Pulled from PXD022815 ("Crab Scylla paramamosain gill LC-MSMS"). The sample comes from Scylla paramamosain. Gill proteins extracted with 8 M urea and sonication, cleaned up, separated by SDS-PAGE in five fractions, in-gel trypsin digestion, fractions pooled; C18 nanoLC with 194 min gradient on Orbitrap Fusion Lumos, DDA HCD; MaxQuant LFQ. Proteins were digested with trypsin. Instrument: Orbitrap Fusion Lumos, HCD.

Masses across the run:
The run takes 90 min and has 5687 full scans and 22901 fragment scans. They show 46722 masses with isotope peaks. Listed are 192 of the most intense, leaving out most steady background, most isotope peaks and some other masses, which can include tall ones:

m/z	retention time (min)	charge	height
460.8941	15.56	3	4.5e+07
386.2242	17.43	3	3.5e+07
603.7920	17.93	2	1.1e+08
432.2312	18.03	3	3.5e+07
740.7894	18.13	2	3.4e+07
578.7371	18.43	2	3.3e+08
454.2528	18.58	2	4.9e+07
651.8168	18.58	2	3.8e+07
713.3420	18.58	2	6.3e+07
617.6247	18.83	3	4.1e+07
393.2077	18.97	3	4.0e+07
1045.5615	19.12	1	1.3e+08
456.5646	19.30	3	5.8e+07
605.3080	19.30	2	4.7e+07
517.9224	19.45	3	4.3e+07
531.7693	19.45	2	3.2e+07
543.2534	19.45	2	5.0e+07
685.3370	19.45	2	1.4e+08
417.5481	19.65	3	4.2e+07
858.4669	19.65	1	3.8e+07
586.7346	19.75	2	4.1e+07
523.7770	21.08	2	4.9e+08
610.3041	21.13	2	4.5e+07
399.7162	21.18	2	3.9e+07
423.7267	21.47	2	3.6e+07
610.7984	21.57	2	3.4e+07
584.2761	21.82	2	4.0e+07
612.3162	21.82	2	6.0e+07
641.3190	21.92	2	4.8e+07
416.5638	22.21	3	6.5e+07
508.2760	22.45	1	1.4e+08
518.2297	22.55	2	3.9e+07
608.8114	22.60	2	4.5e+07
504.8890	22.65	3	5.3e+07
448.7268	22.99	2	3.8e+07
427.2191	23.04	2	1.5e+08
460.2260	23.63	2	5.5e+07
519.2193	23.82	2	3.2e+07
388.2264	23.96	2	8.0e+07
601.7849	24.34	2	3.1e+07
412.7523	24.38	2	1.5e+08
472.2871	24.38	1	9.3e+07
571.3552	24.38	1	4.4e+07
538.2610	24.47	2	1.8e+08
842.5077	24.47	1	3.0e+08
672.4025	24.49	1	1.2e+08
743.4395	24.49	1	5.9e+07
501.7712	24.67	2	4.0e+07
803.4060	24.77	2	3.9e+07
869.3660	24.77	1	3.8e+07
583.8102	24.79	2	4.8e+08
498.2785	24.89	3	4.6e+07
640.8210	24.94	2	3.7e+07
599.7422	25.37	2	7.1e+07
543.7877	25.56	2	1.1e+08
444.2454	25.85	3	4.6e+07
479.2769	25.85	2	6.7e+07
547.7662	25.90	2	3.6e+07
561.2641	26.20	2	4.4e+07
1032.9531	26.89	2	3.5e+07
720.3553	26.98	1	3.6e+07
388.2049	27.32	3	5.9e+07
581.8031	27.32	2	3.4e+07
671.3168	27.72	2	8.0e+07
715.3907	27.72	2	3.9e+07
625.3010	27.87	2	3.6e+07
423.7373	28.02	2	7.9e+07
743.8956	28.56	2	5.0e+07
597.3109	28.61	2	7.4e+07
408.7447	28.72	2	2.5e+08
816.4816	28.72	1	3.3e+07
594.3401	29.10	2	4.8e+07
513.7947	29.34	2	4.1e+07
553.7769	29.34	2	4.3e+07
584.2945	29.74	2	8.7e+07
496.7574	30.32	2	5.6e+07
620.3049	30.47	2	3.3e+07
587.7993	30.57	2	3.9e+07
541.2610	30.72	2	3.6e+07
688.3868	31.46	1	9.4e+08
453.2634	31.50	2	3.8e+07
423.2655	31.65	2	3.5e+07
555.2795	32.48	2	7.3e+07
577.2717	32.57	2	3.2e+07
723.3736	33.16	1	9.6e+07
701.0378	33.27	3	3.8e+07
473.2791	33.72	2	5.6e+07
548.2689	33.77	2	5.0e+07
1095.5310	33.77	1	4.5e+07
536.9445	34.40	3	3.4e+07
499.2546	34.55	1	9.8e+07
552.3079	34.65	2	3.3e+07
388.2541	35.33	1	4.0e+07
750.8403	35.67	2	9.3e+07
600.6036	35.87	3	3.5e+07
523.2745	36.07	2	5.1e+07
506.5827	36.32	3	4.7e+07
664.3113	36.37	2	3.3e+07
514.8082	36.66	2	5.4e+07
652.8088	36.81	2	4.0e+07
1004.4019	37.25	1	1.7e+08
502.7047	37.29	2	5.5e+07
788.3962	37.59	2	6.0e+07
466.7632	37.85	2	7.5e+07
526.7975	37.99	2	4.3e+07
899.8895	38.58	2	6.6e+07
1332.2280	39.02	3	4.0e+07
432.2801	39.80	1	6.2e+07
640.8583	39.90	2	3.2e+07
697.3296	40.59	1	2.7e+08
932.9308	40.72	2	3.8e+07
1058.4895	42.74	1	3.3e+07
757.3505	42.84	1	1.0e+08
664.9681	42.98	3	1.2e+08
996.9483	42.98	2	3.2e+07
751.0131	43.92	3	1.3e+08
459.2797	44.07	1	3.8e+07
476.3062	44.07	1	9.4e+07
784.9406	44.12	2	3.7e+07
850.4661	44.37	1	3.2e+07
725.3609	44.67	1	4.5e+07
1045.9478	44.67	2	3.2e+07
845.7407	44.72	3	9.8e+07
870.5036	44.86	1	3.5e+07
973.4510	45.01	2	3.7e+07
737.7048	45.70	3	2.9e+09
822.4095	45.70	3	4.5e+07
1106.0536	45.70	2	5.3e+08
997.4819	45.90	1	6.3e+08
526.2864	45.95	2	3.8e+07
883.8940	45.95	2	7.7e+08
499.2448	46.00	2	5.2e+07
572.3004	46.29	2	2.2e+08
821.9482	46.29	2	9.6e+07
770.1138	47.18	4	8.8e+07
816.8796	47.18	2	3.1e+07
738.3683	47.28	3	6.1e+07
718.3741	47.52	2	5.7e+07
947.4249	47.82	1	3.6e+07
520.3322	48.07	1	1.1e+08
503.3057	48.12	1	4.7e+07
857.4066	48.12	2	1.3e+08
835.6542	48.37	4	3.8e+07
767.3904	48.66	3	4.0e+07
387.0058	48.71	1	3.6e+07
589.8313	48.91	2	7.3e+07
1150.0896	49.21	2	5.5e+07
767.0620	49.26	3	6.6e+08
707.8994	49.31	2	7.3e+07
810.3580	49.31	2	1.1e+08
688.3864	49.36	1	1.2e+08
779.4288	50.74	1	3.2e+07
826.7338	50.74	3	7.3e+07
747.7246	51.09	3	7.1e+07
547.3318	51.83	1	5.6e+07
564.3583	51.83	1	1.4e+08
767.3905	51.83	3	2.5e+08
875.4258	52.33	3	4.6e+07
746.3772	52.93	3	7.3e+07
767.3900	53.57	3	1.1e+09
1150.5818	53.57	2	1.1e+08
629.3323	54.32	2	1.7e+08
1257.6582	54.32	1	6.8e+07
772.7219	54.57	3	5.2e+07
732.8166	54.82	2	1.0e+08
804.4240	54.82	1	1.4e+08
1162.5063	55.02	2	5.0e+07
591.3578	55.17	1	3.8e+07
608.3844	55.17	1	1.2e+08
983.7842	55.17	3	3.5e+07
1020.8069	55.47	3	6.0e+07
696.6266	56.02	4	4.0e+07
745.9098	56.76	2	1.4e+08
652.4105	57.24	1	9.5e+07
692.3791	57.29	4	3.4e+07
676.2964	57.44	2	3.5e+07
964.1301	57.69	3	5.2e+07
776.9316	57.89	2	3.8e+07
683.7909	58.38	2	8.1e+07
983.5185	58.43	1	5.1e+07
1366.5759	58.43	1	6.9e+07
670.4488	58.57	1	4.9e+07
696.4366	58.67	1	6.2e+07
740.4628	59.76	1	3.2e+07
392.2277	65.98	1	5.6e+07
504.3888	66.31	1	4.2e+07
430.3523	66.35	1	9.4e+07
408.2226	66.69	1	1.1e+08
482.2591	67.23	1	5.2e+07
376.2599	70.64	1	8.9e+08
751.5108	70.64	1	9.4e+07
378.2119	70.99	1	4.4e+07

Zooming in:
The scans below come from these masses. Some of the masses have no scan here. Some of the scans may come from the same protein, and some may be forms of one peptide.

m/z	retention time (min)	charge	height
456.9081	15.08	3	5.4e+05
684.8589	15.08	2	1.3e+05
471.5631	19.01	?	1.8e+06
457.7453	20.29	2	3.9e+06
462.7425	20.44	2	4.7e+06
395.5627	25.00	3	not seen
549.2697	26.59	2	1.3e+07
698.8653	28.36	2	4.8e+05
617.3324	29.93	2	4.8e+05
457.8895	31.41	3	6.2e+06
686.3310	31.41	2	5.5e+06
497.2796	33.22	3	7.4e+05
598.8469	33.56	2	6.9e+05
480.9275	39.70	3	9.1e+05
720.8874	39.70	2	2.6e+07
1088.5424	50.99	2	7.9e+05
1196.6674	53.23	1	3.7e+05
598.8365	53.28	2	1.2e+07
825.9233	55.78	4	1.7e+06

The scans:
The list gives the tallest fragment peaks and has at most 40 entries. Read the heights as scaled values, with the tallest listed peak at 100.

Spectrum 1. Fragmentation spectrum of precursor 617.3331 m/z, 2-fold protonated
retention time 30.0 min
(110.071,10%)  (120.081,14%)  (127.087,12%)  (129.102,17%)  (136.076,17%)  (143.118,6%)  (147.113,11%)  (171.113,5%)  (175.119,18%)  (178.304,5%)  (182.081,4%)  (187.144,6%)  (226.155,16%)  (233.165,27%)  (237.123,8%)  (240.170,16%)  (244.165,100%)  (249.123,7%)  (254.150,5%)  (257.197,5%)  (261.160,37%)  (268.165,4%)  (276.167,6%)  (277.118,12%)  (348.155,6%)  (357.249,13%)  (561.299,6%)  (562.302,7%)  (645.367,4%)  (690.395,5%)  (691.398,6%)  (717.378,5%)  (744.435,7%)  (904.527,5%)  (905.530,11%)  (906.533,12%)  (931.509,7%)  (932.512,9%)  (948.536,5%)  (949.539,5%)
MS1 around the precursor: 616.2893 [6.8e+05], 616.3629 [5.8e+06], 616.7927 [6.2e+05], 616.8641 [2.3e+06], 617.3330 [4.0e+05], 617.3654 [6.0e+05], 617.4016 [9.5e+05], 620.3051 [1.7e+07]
Top hit: unassigned

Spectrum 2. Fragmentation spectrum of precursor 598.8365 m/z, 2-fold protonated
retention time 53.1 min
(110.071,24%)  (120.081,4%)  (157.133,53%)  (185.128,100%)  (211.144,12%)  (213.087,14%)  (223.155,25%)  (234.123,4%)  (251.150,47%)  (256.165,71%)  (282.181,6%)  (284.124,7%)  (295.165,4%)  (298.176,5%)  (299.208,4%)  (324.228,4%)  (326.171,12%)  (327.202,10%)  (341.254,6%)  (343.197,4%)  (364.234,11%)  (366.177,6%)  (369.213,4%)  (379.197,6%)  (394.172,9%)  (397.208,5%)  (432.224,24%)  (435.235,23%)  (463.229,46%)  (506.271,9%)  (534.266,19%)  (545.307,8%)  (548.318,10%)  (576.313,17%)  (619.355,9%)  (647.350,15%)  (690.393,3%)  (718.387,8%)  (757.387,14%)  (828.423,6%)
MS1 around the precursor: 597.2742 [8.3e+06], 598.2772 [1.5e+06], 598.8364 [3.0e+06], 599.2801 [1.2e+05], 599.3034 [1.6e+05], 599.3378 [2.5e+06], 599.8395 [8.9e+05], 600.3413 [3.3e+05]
Top hit: LAALAPDIHIY
Match probability: 99%
Other contenders: none close
Peak assignments: 295.165 y(2), 432.224 y(3), 545.307 y(4), 757.387 y(6), 379.197 y(6)^2, 828.423 y(7), 185.128 b(2), 256.165 b(3), 157.133 a(2), 213.087 PD internal, 223.155 IH-CO internal, 251.150 IH internal, 282.181 LAP internal, 284.124 APD internal, 326.171 PDI internal, 327.202 AALA internal, 364.234 IHI internal, 366.177 DIH internal, 397.208 LAPD internal, 463.229 PDIH internal, 576.313 PDIHI internal, 110.071 imm. H

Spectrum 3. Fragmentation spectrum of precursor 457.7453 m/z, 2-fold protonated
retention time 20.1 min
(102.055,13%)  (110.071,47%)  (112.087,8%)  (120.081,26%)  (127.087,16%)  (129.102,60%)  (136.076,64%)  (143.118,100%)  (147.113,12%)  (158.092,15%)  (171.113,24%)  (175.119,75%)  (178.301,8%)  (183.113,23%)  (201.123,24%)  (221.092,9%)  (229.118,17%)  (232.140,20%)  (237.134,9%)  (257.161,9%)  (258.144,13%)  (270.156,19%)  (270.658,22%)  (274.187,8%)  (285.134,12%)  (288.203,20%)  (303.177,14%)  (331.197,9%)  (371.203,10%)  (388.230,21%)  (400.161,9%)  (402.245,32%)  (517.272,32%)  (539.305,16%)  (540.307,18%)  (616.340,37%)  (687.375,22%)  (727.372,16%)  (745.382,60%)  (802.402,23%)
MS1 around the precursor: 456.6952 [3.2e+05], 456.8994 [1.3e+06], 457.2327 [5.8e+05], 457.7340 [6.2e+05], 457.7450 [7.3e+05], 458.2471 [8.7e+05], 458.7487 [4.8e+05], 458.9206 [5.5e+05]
Top hit: IDFHVQR
Match probability: 95%
Other contenders: none close
Peak assignments: 175.119 y(1), 303.177 y(2), 402.245 y(3), 539.305 y(4), 270.156 y(4)^2, 229.118 b(2), 158.092 y(1)-NH3, 201.123 a(2), 400.161 DFH internal, 110.071 imm. H, 112.087 imm. R-NH3, 120.081 imm. F

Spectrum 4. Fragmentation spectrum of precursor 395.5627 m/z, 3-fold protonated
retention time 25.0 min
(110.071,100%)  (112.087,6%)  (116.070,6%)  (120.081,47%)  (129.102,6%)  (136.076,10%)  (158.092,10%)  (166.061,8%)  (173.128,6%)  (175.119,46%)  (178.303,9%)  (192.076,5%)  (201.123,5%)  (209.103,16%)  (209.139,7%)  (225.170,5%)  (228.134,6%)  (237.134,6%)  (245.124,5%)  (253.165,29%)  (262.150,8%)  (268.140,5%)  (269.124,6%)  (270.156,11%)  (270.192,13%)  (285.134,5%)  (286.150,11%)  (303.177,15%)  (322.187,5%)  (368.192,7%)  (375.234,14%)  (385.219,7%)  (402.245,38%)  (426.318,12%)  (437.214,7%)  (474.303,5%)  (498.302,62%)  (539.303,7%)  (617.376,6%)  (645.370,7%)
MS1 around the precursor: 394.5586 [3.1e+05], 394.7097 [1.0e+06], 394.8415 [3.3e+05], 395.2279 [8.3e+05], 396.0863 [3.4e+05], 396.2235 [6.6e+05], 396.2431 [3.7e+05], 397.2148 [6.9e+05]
Top hit: IRIDFHVQR with an M+1 precursor
Match probability: 99%
Other contenders: none close
Peak assignments: 175.119 y(1), 303.177 y(2), 402.245 y(3), 539.303 y(4), 270.156 y(4)^2, 270.192 b(2), 498.302 b(4), 645.370 b(5), 158.092 y(1)-NH3, 286.150 y(2)-NH3, 385.219 y(3)-NH3, 253.165 b(2)-NH3, 617.376 a(5), 209.139 HV-CO internal, 228.134 VQ internal, 237.134 HV internal, 285.134 FH internal, 110.071 imm. H, 112.087 imm. R-NH3, 120.081 imm. F

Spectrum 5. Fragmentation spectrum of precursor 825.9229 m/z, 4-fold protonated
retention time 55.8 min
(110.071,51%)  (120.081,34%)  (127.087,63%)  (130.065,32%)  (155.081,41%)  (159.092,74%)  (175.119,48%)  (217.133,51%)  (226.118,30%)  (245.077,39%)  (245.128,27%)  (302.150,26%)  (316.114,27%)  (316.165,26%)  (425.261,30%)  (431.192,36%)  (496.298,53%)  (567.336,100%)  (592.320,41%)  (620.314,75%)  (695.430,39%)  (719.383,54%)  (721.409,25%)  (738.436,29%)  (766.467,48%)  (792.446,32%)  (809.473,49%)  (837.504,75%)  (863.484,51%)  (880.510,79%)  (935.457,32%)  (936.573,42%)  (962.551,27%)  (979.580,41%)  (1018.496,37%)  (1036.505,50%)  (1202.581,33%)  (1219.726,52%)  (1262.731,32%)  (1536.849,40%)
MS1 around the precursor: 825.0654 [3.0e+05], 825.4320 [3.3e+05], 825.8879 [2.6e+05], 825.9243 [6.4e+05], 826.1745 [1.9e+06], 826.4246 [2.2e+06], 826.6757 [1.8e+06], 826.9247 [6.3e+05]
Top hit: not identified

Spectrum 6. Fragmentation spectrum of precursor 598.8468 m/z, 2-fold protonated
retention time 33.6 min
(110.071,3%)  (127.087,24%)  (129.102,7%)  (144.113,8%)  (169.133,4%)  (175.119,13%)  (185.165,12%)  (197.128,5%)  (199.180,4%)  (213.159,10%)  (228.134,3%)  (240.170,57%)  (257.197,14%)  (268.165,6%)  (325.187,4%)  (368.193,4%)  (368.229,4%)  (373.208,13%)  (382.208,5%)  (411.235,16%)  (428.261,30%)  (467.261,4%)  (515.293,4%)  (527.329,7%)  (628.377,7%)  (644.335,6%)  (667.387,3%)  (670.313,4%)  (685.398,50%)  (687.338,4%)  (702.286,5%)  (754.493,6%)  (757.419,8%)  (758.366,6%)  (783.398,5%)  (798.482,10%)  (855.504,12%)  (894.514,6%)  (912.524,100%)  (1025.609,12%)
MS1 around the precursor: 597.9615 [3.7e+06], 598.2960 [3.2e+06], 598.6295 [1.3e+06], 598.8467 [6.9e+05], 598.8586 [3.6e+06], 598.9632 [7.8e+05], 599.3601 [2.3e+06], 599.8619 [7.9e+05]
Top hit: LVLLAEGQPEK
Match probability: 90%
Other contenders: none close
Peak assignments: 373.208 y(3), 687.338 y(6), 758.366 y(7), 213.159 b(2), 129.102 y(1)-H2O, 670.313 y(6)-NH3, 185.165 a(2)

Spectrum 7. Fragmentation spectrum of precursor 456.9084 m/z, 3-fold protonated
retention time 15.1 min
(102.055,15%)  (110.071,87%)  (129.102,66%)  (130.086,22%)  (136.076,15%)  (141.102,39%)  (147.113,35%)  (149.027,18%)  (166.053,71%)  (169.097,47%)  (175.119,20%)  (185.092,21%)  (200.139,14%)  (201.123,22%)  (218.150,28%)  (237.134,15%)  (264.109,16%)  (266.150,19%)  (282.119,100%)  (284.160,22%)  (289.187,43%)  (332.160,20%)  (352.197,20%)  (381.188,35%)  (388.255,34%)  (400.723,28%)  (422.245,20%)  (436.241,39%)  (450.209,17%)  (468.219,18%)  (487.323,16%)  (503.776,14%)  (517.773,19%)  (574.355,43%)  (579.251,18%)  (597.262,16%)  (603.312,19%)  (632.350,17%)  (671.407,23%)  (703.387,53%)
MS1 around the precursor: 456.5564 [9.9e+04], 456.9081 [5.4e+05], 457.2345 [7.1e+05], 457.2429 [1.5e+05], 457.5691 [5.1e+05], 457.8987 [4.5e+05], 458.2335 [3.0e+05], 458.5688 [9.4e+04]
Top hit: SGHVSETPSVVAAK
Match probability: 99%
Other contenders: none close
Peak assignments: 147.113 y(1), 218.150 y(2), 289.187 y(3), 388.255 y(4), 487.323 y(5), 574.355 y(6), 671.407 y(7), 282.119 b(3), 381.188 b(4), 468.219 b(5), 597.262 b(6), 129.102 y(1)-H2O, 130.086 y(1)-NH3, 200.139 y(2)-H2O, 201.123 y(2)-NH3, 264.109 b(3)-H2O, 450.209 b(5)-H2O, 579.251 b(6)-H2O, 185.092 PS internal, 237.134 HV internal, 266.150 PSV-H2O internal, 284.160 PSV internal, 102.055 imm. E, 110.071 imm. H

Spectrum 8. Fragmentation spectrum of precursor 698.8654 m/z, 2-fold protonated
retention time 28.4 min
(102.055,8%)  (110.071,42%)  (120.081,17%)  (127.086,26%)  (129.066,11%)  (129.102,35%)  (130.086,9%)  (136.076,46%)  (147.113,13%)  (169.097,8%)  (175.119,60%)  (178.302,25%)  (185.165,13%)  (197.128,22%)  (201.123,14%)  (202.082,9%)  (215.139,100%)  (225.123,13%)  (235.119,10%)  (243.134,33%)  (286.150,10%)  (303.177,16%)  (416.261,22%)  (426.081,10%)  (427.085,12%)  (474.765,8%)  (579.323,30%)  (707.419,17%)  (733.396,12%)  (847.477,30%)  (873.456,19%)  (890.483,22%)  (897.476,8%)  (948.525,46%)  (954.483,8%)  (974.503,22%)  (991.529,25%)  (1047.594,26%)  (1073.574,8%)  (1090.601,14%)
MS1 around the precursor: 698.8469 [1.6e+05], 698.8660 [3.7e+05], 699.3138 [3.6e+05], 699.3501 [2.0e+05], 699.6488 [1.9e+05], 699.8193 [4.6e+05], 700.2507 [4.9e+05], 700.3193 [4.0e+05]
Top hit: EIVTGM(ox)K(carb)YIQR
Match probability: 85%
Other contenders: none close
Peak assignments: 175.119 y(1), 303.177 y(2), 416.261 y(3), 579.323 y(4), 954.483 y(7), 243.134 b(2), 286.150 y(2)-NH3, 733.396 y(5)-NH3, 890.483 y(7)-CH4SO, 991.529 y(8)-CH4SO, 1090.601 y(9)-CH4SO, 225.123 b(2)-H2O, 102.055 a(1), 215.139 a(2), 201.123 VT internal, 136.076 imm. Y

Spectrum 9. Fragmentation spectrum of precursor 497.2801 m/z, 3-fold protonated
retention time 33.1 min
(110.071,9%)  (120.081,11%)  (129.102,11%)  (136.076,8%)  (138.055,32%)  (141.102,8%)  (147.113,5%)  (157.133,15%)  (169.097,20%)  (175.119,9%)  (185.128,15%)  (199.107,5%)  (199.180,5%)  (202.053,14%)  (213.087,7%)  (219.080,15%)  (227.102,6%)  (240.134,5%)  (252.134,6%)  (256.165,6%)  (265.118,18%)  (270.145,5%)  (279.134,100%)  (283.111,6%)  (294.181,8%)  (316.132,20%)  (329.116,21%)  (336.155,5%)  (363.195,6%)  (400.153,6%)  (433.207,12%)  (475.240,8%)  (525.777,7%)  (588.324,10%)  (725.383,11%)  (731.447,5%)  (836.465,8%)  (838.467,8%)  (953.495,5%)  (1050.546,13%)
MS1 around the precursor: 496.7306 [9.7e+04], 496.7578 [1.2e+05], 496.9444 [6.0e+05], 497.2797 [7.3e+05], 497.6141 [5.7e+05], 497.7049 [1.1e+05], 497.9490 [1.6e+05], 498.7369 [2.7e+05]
Relative to scan 2, the neutral mass is about 293.16 Da heavier. Recurring here: scan 2's b(2) and b(3). Shifted by that mass, divided by the ion's charge: scan 2's y(2) to 588.324 (y(4) here), y(3) to 725.383 (y(5) here), y(4) to 838.467 (y(6) here), y(6) to 1050.546 (y(8) here), y(6)^2 to 525.777 (y(8)^2 here).
Top hit: LAALAPDIHIYHR
Match probability: 99%
Other contenders: none close
Peak assignments: 175.119 y(1), 475.240 y(3), 588.324 y(4), 725.383 y(5), 363.195 y(5)^2, 838.467 y(6), 953.495 y(7), 1050.546 y(8), 525.777 y(8)^2, 185.128 b(2), 256.165 b(3), 157.133 a(2), 110.071 imm. H, 136.076 imm. Y

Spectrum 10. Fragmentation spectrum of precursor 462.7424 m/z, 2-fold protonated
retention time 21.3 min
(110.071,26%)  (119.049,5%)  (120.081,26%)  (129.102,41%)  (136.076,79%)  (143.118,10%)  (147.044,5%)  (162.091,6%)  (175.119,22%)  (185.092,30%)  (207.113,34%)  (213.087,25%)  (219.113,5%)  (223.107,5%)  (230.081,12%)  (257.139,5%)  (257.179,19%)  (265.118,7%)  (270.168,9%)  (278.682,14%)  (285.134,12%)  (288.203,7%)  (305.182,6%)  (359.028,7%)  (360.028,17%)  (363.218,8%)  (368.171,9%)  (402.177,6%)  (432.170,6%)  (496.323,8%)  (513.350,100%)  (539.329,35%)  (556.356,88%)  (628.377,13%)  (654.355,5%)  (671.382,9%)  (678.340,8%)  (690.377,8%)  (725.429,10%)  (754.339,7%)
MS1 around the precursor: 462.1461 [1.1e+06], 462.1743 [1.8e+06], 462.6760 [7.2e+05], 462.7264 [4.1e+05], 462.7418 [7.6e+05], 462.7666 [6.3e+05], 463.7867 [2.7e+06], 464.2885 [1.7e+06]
Top hit: SFSANLGTK
Match probability: 45%
Other contenders: none close
Peak assignments: 305.182 y(3), 690.377 y(7), 129.102 y(1)-H2O, 207.113 a(2), 120.081 imm. F

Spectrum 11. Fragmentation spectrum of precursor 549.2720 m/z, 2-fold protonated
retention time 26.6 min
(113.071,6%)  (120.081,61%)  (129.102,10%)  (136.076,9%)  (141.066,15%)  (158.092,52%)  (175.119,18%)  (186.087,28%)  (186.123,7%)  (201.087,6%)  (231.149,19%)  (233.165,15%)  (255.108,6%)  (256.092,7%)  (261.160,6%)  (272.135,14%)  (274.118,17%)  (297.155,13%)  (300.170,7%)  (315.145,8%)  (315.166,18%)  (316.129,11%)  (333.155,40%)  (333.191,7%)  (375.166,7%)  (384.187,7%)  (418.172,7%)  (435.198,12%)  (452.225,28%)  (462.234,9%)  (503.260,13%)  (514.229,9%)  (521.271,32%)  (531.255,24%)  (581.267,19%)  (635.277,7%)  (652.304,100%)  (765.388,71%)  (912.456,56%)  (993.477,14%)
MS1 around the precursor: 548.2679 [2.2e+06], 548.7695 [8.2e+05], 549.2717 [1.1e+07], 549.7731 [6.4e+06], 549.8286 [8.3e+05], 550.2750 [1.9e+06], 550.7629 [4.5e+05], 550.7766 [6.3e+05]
Top hit: NAFIAEYNR
Match probability: 99%
Other contenders: none close
Peak assignments: 175.119 y(1), 452.225 y(3), 581.267 y(4), 652.304 y(5), 765.388 y(6), 912.456 y(7), 186.087 b(2), 333.155 b(3), 272.135 y(2)-NH3, 435.198 y(3)-NH3, 635.277 y(5)-NH3, 315.145 b(3)-H2O, 316.129 b(3)-NH3, 158.092 a(2), 201.087 AE internal, 233.165 FI-CO internal, 261.160 FI internal, 120.081 imm. F, 136.076 imm. Y

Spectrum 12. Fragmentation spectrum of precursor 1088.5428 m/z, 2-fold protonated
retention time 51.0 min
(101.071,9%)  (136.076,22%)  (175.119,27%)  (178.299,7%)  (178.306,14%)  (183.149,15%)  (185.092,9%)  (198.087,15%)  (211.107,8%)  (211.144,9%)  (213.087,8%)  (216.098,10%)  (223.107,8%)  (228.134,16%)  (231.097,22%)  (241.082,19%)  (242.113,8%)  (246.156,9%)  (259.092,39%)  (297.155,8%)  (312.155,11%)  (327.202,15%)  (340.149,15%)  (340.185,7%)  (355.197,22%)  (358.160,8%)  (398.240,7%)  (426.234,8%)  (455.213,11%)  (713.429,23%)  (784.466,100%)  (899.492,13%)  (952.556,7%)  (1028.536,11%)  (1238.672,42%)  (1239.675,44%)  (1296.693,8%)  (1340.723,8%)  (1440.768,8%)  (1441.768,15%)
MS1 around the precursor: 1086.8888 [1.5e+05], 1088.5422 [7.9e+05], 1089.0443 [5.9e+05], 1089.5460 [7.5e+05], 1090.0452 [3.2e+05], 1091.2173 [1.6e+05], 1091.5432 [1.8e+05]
Top hit: EEVQSYTTPIEDAPSGLIAR
Match probability: 99%
Other contenders: none close
Peak assignments: 175.119 y(1), 246.156 y(2), 713.429 y(7), 784.466 y(8), 899.492 y(9), 1028.536 y(10), 1238.672 y(12), 1440.768 y(14), 259.092 b(2), 358.160 b(3), 241.082 b(2)-H2O, 340.149 b(3)-H2O, 231.097 a(2), 183.149 PI-CO internal, 185.092 PS internal, 198.087 QS-H2O internal, 211.144 PI internal, 216.098 QS internal, 228.134 VQ internal, 242.113 PSG internal, 340.185 PIE internal, 355.197 PSGL internal, 455.213 PIED internal, 101.071 imm. Q, 136.076 imm. Y, 1239.675 y(12)+i

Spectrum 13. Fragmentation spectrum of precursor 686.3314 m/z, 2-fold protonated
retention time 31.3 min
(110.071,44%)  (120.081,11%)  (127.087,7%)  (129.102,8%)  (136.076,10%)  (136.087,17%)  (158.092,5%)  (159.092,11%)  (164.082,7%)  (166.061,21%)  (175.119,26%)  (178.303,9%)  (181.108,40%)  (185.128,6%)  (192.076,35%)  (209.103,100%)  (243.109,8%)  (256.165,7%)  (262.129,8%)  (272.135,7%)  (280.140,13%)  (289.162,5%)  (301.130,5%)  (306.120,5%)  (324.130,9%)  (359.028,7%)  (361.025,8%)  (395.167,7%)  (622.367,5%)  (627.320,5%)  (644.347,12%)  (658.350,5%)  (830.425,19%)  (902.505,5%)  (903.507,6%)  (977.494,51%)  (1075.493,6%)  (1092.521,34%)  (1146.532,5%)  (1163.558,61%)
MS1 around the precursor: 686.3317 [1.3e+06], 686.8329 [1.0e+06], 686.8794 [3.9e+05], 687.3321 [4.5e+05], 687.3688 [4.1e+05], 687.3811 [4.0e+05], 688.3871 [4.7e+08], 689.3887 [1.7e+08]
Top hit: AHADFWNQLNR
Match probability: 99%
Other contenders: none close
Peak assignments: 175.119 y(1), 289.162 y(2), 644.347 y(5), 830.425 y(6), 977.494 y(7), 1092.521 y(8), 1163.558 y(9), 209.103 b(2), 280.140 b(3), 395.167 b(4), 158.092 y(1)-NH3, 272.135 y(2)-NH3, 627.320 y(5)-NH3, 1075.493 y(8)-NH3, 1146.532 y(9)-NH3, 262.129 b(3)-H2O, 181.108 a(2), 243.109 NQ internal, 301.130 WN internal, 324.130 HAD internal, 110.071 imm. H, 120.081 imm. F, 159.092 imm. W

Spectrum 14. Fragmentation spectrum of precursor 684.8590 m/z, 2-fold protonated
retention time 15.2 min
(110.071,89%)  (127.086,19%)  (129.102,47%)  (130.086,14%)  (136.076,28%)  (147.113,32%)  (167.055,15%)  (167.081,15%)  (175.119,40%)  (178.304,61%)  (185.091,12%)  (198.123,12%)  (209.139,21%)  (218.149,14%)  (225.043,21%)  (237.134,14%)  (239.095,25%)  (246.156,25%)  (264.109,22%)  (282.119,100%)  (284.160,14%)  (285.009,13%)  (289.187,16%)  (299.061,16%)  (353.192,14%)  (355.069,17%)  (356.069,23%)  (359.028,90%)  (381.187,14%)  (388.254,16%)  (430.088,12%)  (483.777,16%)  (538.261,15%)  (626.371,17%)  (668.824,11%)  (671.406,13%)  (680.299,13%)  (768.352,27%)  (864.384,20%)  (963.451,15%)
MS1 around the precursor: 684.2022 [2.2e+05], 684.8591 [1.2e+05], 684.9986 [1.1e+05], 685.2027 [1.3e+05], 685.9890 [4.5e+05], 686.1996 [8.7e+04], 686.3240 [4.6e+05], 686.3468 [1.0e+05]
Same neutral mass as scan 7, at another charge and at about the same time. Recurring here: that scan's b(3), b(4), y(1), y(2), y(3), y(4) and y(7).
Top hit: SGHVSETPSVVAAK
Match probability: 99%
Other contenders: none close
Peak assignments: 147.113 y(1), 218.149 y(2), 289.187 y(3), 388.254 y(4), 671.406 y(7), 282.119 b(3), 381.187 b(4), 129.102 y(1)-H2O, 130.086 y(1)-NH3, 264.109 b(3)-H2O, 680.299 b(7)-H2O, 864.384 b(9)-H2O, 963.451 b(10)-H2O, 353.192 a(4), 284.160 PSV internal, 110.071 imm. H

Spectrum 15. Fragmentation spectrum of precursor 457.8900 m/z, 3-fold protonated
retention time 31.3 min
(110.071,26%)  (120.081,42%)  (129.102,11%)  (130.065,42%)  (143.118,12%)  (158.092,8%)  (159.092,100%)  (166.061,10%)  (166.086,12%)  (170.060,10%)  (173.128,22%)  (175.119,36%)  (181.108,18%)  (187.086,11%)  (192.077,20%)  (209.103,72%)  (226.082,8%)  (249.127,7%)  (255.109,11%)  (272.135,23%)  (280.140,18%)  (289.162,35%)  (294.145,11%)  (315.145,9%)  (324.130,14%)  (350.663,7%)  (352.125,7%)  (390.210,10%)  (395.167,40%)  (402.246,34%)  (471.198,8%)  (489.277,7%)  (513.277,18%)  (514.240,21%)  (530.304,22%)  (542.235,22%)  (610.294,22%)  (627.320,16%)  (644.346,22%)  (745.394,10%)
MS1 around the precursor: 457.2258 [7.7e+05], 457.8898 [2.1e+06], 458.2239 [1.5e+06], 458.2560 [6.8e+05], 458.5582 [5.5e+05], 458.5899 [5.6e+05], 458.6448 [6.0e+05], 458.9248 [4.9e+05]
The same neutral mass as scan 13, in a different charge state and at about the same time. Recurring here: scan 13's b(2), b(3), b(4), y(1), y(2) and y(5).
Top hit: AHADFWNQLNR
Match probability: 99%
Other contenders: none close
Peak assignments: 175.119 y(1), 289.162 y(2), 402.246 y(3), 530.304 y(4), 644.346 y(5), 209.103 b(2), 280.140 b(3), 395.167 b(4), 542.235 b(5), 158.092 y(1)-NH3, 272.135 y(2)-NH3, 513.277 y(4)-NH3, 627.320 y(5)-NH3, 181.108 a(2), 514.240 a(5), 324.130 HAD internal, 471.198 HADF internal, 110.071 imm. H, 120.081 imm. F, 159.092 imm. W

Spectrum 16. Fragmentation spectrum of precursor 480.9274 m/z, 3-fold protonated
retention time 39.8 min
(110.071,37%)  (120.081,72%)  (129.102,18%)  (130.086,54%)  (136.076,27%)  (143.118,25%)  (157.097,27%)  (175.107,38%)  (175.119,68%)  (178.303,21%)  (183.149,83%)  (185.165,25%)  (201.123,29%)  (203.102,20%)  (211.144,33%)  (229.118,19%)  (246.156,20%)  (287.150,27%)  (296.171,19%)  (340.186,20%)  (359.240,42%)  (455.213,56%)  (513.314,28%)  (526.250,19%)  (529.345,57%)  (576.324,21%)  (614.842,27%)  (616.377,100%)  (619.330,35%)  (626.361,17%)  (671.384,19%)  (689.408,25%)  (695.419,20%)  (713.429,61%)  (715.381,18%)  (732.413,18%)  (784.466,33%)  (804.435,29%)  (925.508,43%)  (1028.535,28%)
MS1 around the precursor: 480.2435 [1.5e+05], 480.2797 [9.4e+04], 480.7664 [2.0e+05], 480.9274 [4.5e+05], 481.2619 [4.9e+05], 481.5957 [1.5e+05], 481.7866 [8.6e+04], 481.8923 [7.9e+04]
Relative to scan 12, the neutral mass is about 735.31 Da lighter. Shared peaks include that scan's y(1), y(2), y(7), y(8) and y(10).
Top hit: TTPIEDAPSGLIAR
Match probability: 99%
Other contenders: none close
Peak assignments: 175.119 y(1), 246.156 y(2), 359.240 y(3), 529.345 y(5), 616.377 y(6), 713.429 y(7), 784.466 y(8), 1028.535 y(10), 203.102 b(2), 695.419 y(7)-H2O, 175.107 a(2), 340.186 PIE internal, 455.213 PIED internal, 526.250 PIEDA internal

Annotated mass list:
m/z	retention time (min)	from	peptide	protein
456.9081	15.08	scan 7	SGHVSETPSVVAAK	Uncharacterized protein (A0AAW0SPC9)
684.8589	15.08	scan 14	SGHVSETPSVVAAK	Uncharacterized protein (A0AAW0SPC9)
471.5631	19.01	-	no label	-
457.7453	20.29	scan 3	IDFHVQR	Rho GDP-dissociation inhibitor 3 (A0AAW0V6U8)
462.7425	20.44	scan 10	SFSANLGTK (only a guess)	Uncharacterized protein (A0AAW0SPC9), if the peptide is right
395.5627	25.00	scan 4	IRIDFHVQR with an M+1 precursor	Rho GDP-dissociation inhibitor 3 (A0AAW0V6U8)
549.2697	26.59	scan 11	NAFIAEYNR	Uncharacterized protein (A0AAW0SPC9)
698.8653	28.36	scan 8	EIVTGM(ox)K(carb)YIQR	Rho GDP-dissociation inhibitor 3 (A0AAW0V6U8)
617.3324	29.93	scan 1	no label	-
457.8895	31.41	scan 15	AHADFWNQLNR	Uncharacterized protein (A0AAW0SPC9)
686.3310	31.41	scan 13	AHADFWNQLNR	Uncharacterized protein (A0AAW0SPC9)
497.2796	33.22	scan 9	LAALAPDIHIYHR	Uncharacterized protein (A0AAW0SPC9)
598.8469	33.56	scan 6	LVLLAEGQPEK	Rho GDP-dissociation inhibitor 3 (A0AAW0V6U8)
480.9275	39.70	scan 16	TTPIEDAPSGLIAR	Rho GDP-dissociation inhibitor 3 (A0AAW0V6U8)
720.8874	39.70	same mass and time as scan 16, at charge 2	TTPIEDAPSGLIAR	Rho GDP-dissociation inhibitor 3 (A0AAW0V6U8)
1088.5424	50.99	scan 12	EEVQSYTTPIEDAPSGLIAR	Rho GDP-dissociation inhibitor 3 (A0AAW0V6U8)
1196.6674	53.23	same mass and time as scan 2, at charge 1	LAALAPDIHIY	Uncharacterized protein (A0AAW0SPC9)
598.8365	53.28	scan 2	LAALAPDIHIY	Uncharacterized protein (A0AAW0SPC9)
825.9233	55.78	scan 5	no label	-

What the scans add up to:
- Scans 2, 7, 9, 11, 13, 14 and 15: 5 peptides of Uncharacterized protein (O3P69_013675, A0AAW0SPC9). These scans cover residues 31-39, 43-55, 166-179 and 185-195 of its 201 residues. Scan 10 may belong here too.
- Scans 3, 4, 6, 8, 12 and 16: 6 peptides of Rho GDP-dissociation inhibitor 3 (O3P69_002348, A0AAW0V6U8). These scans cover residues 97-107, 133-152 and 174-193 of its 224 residues.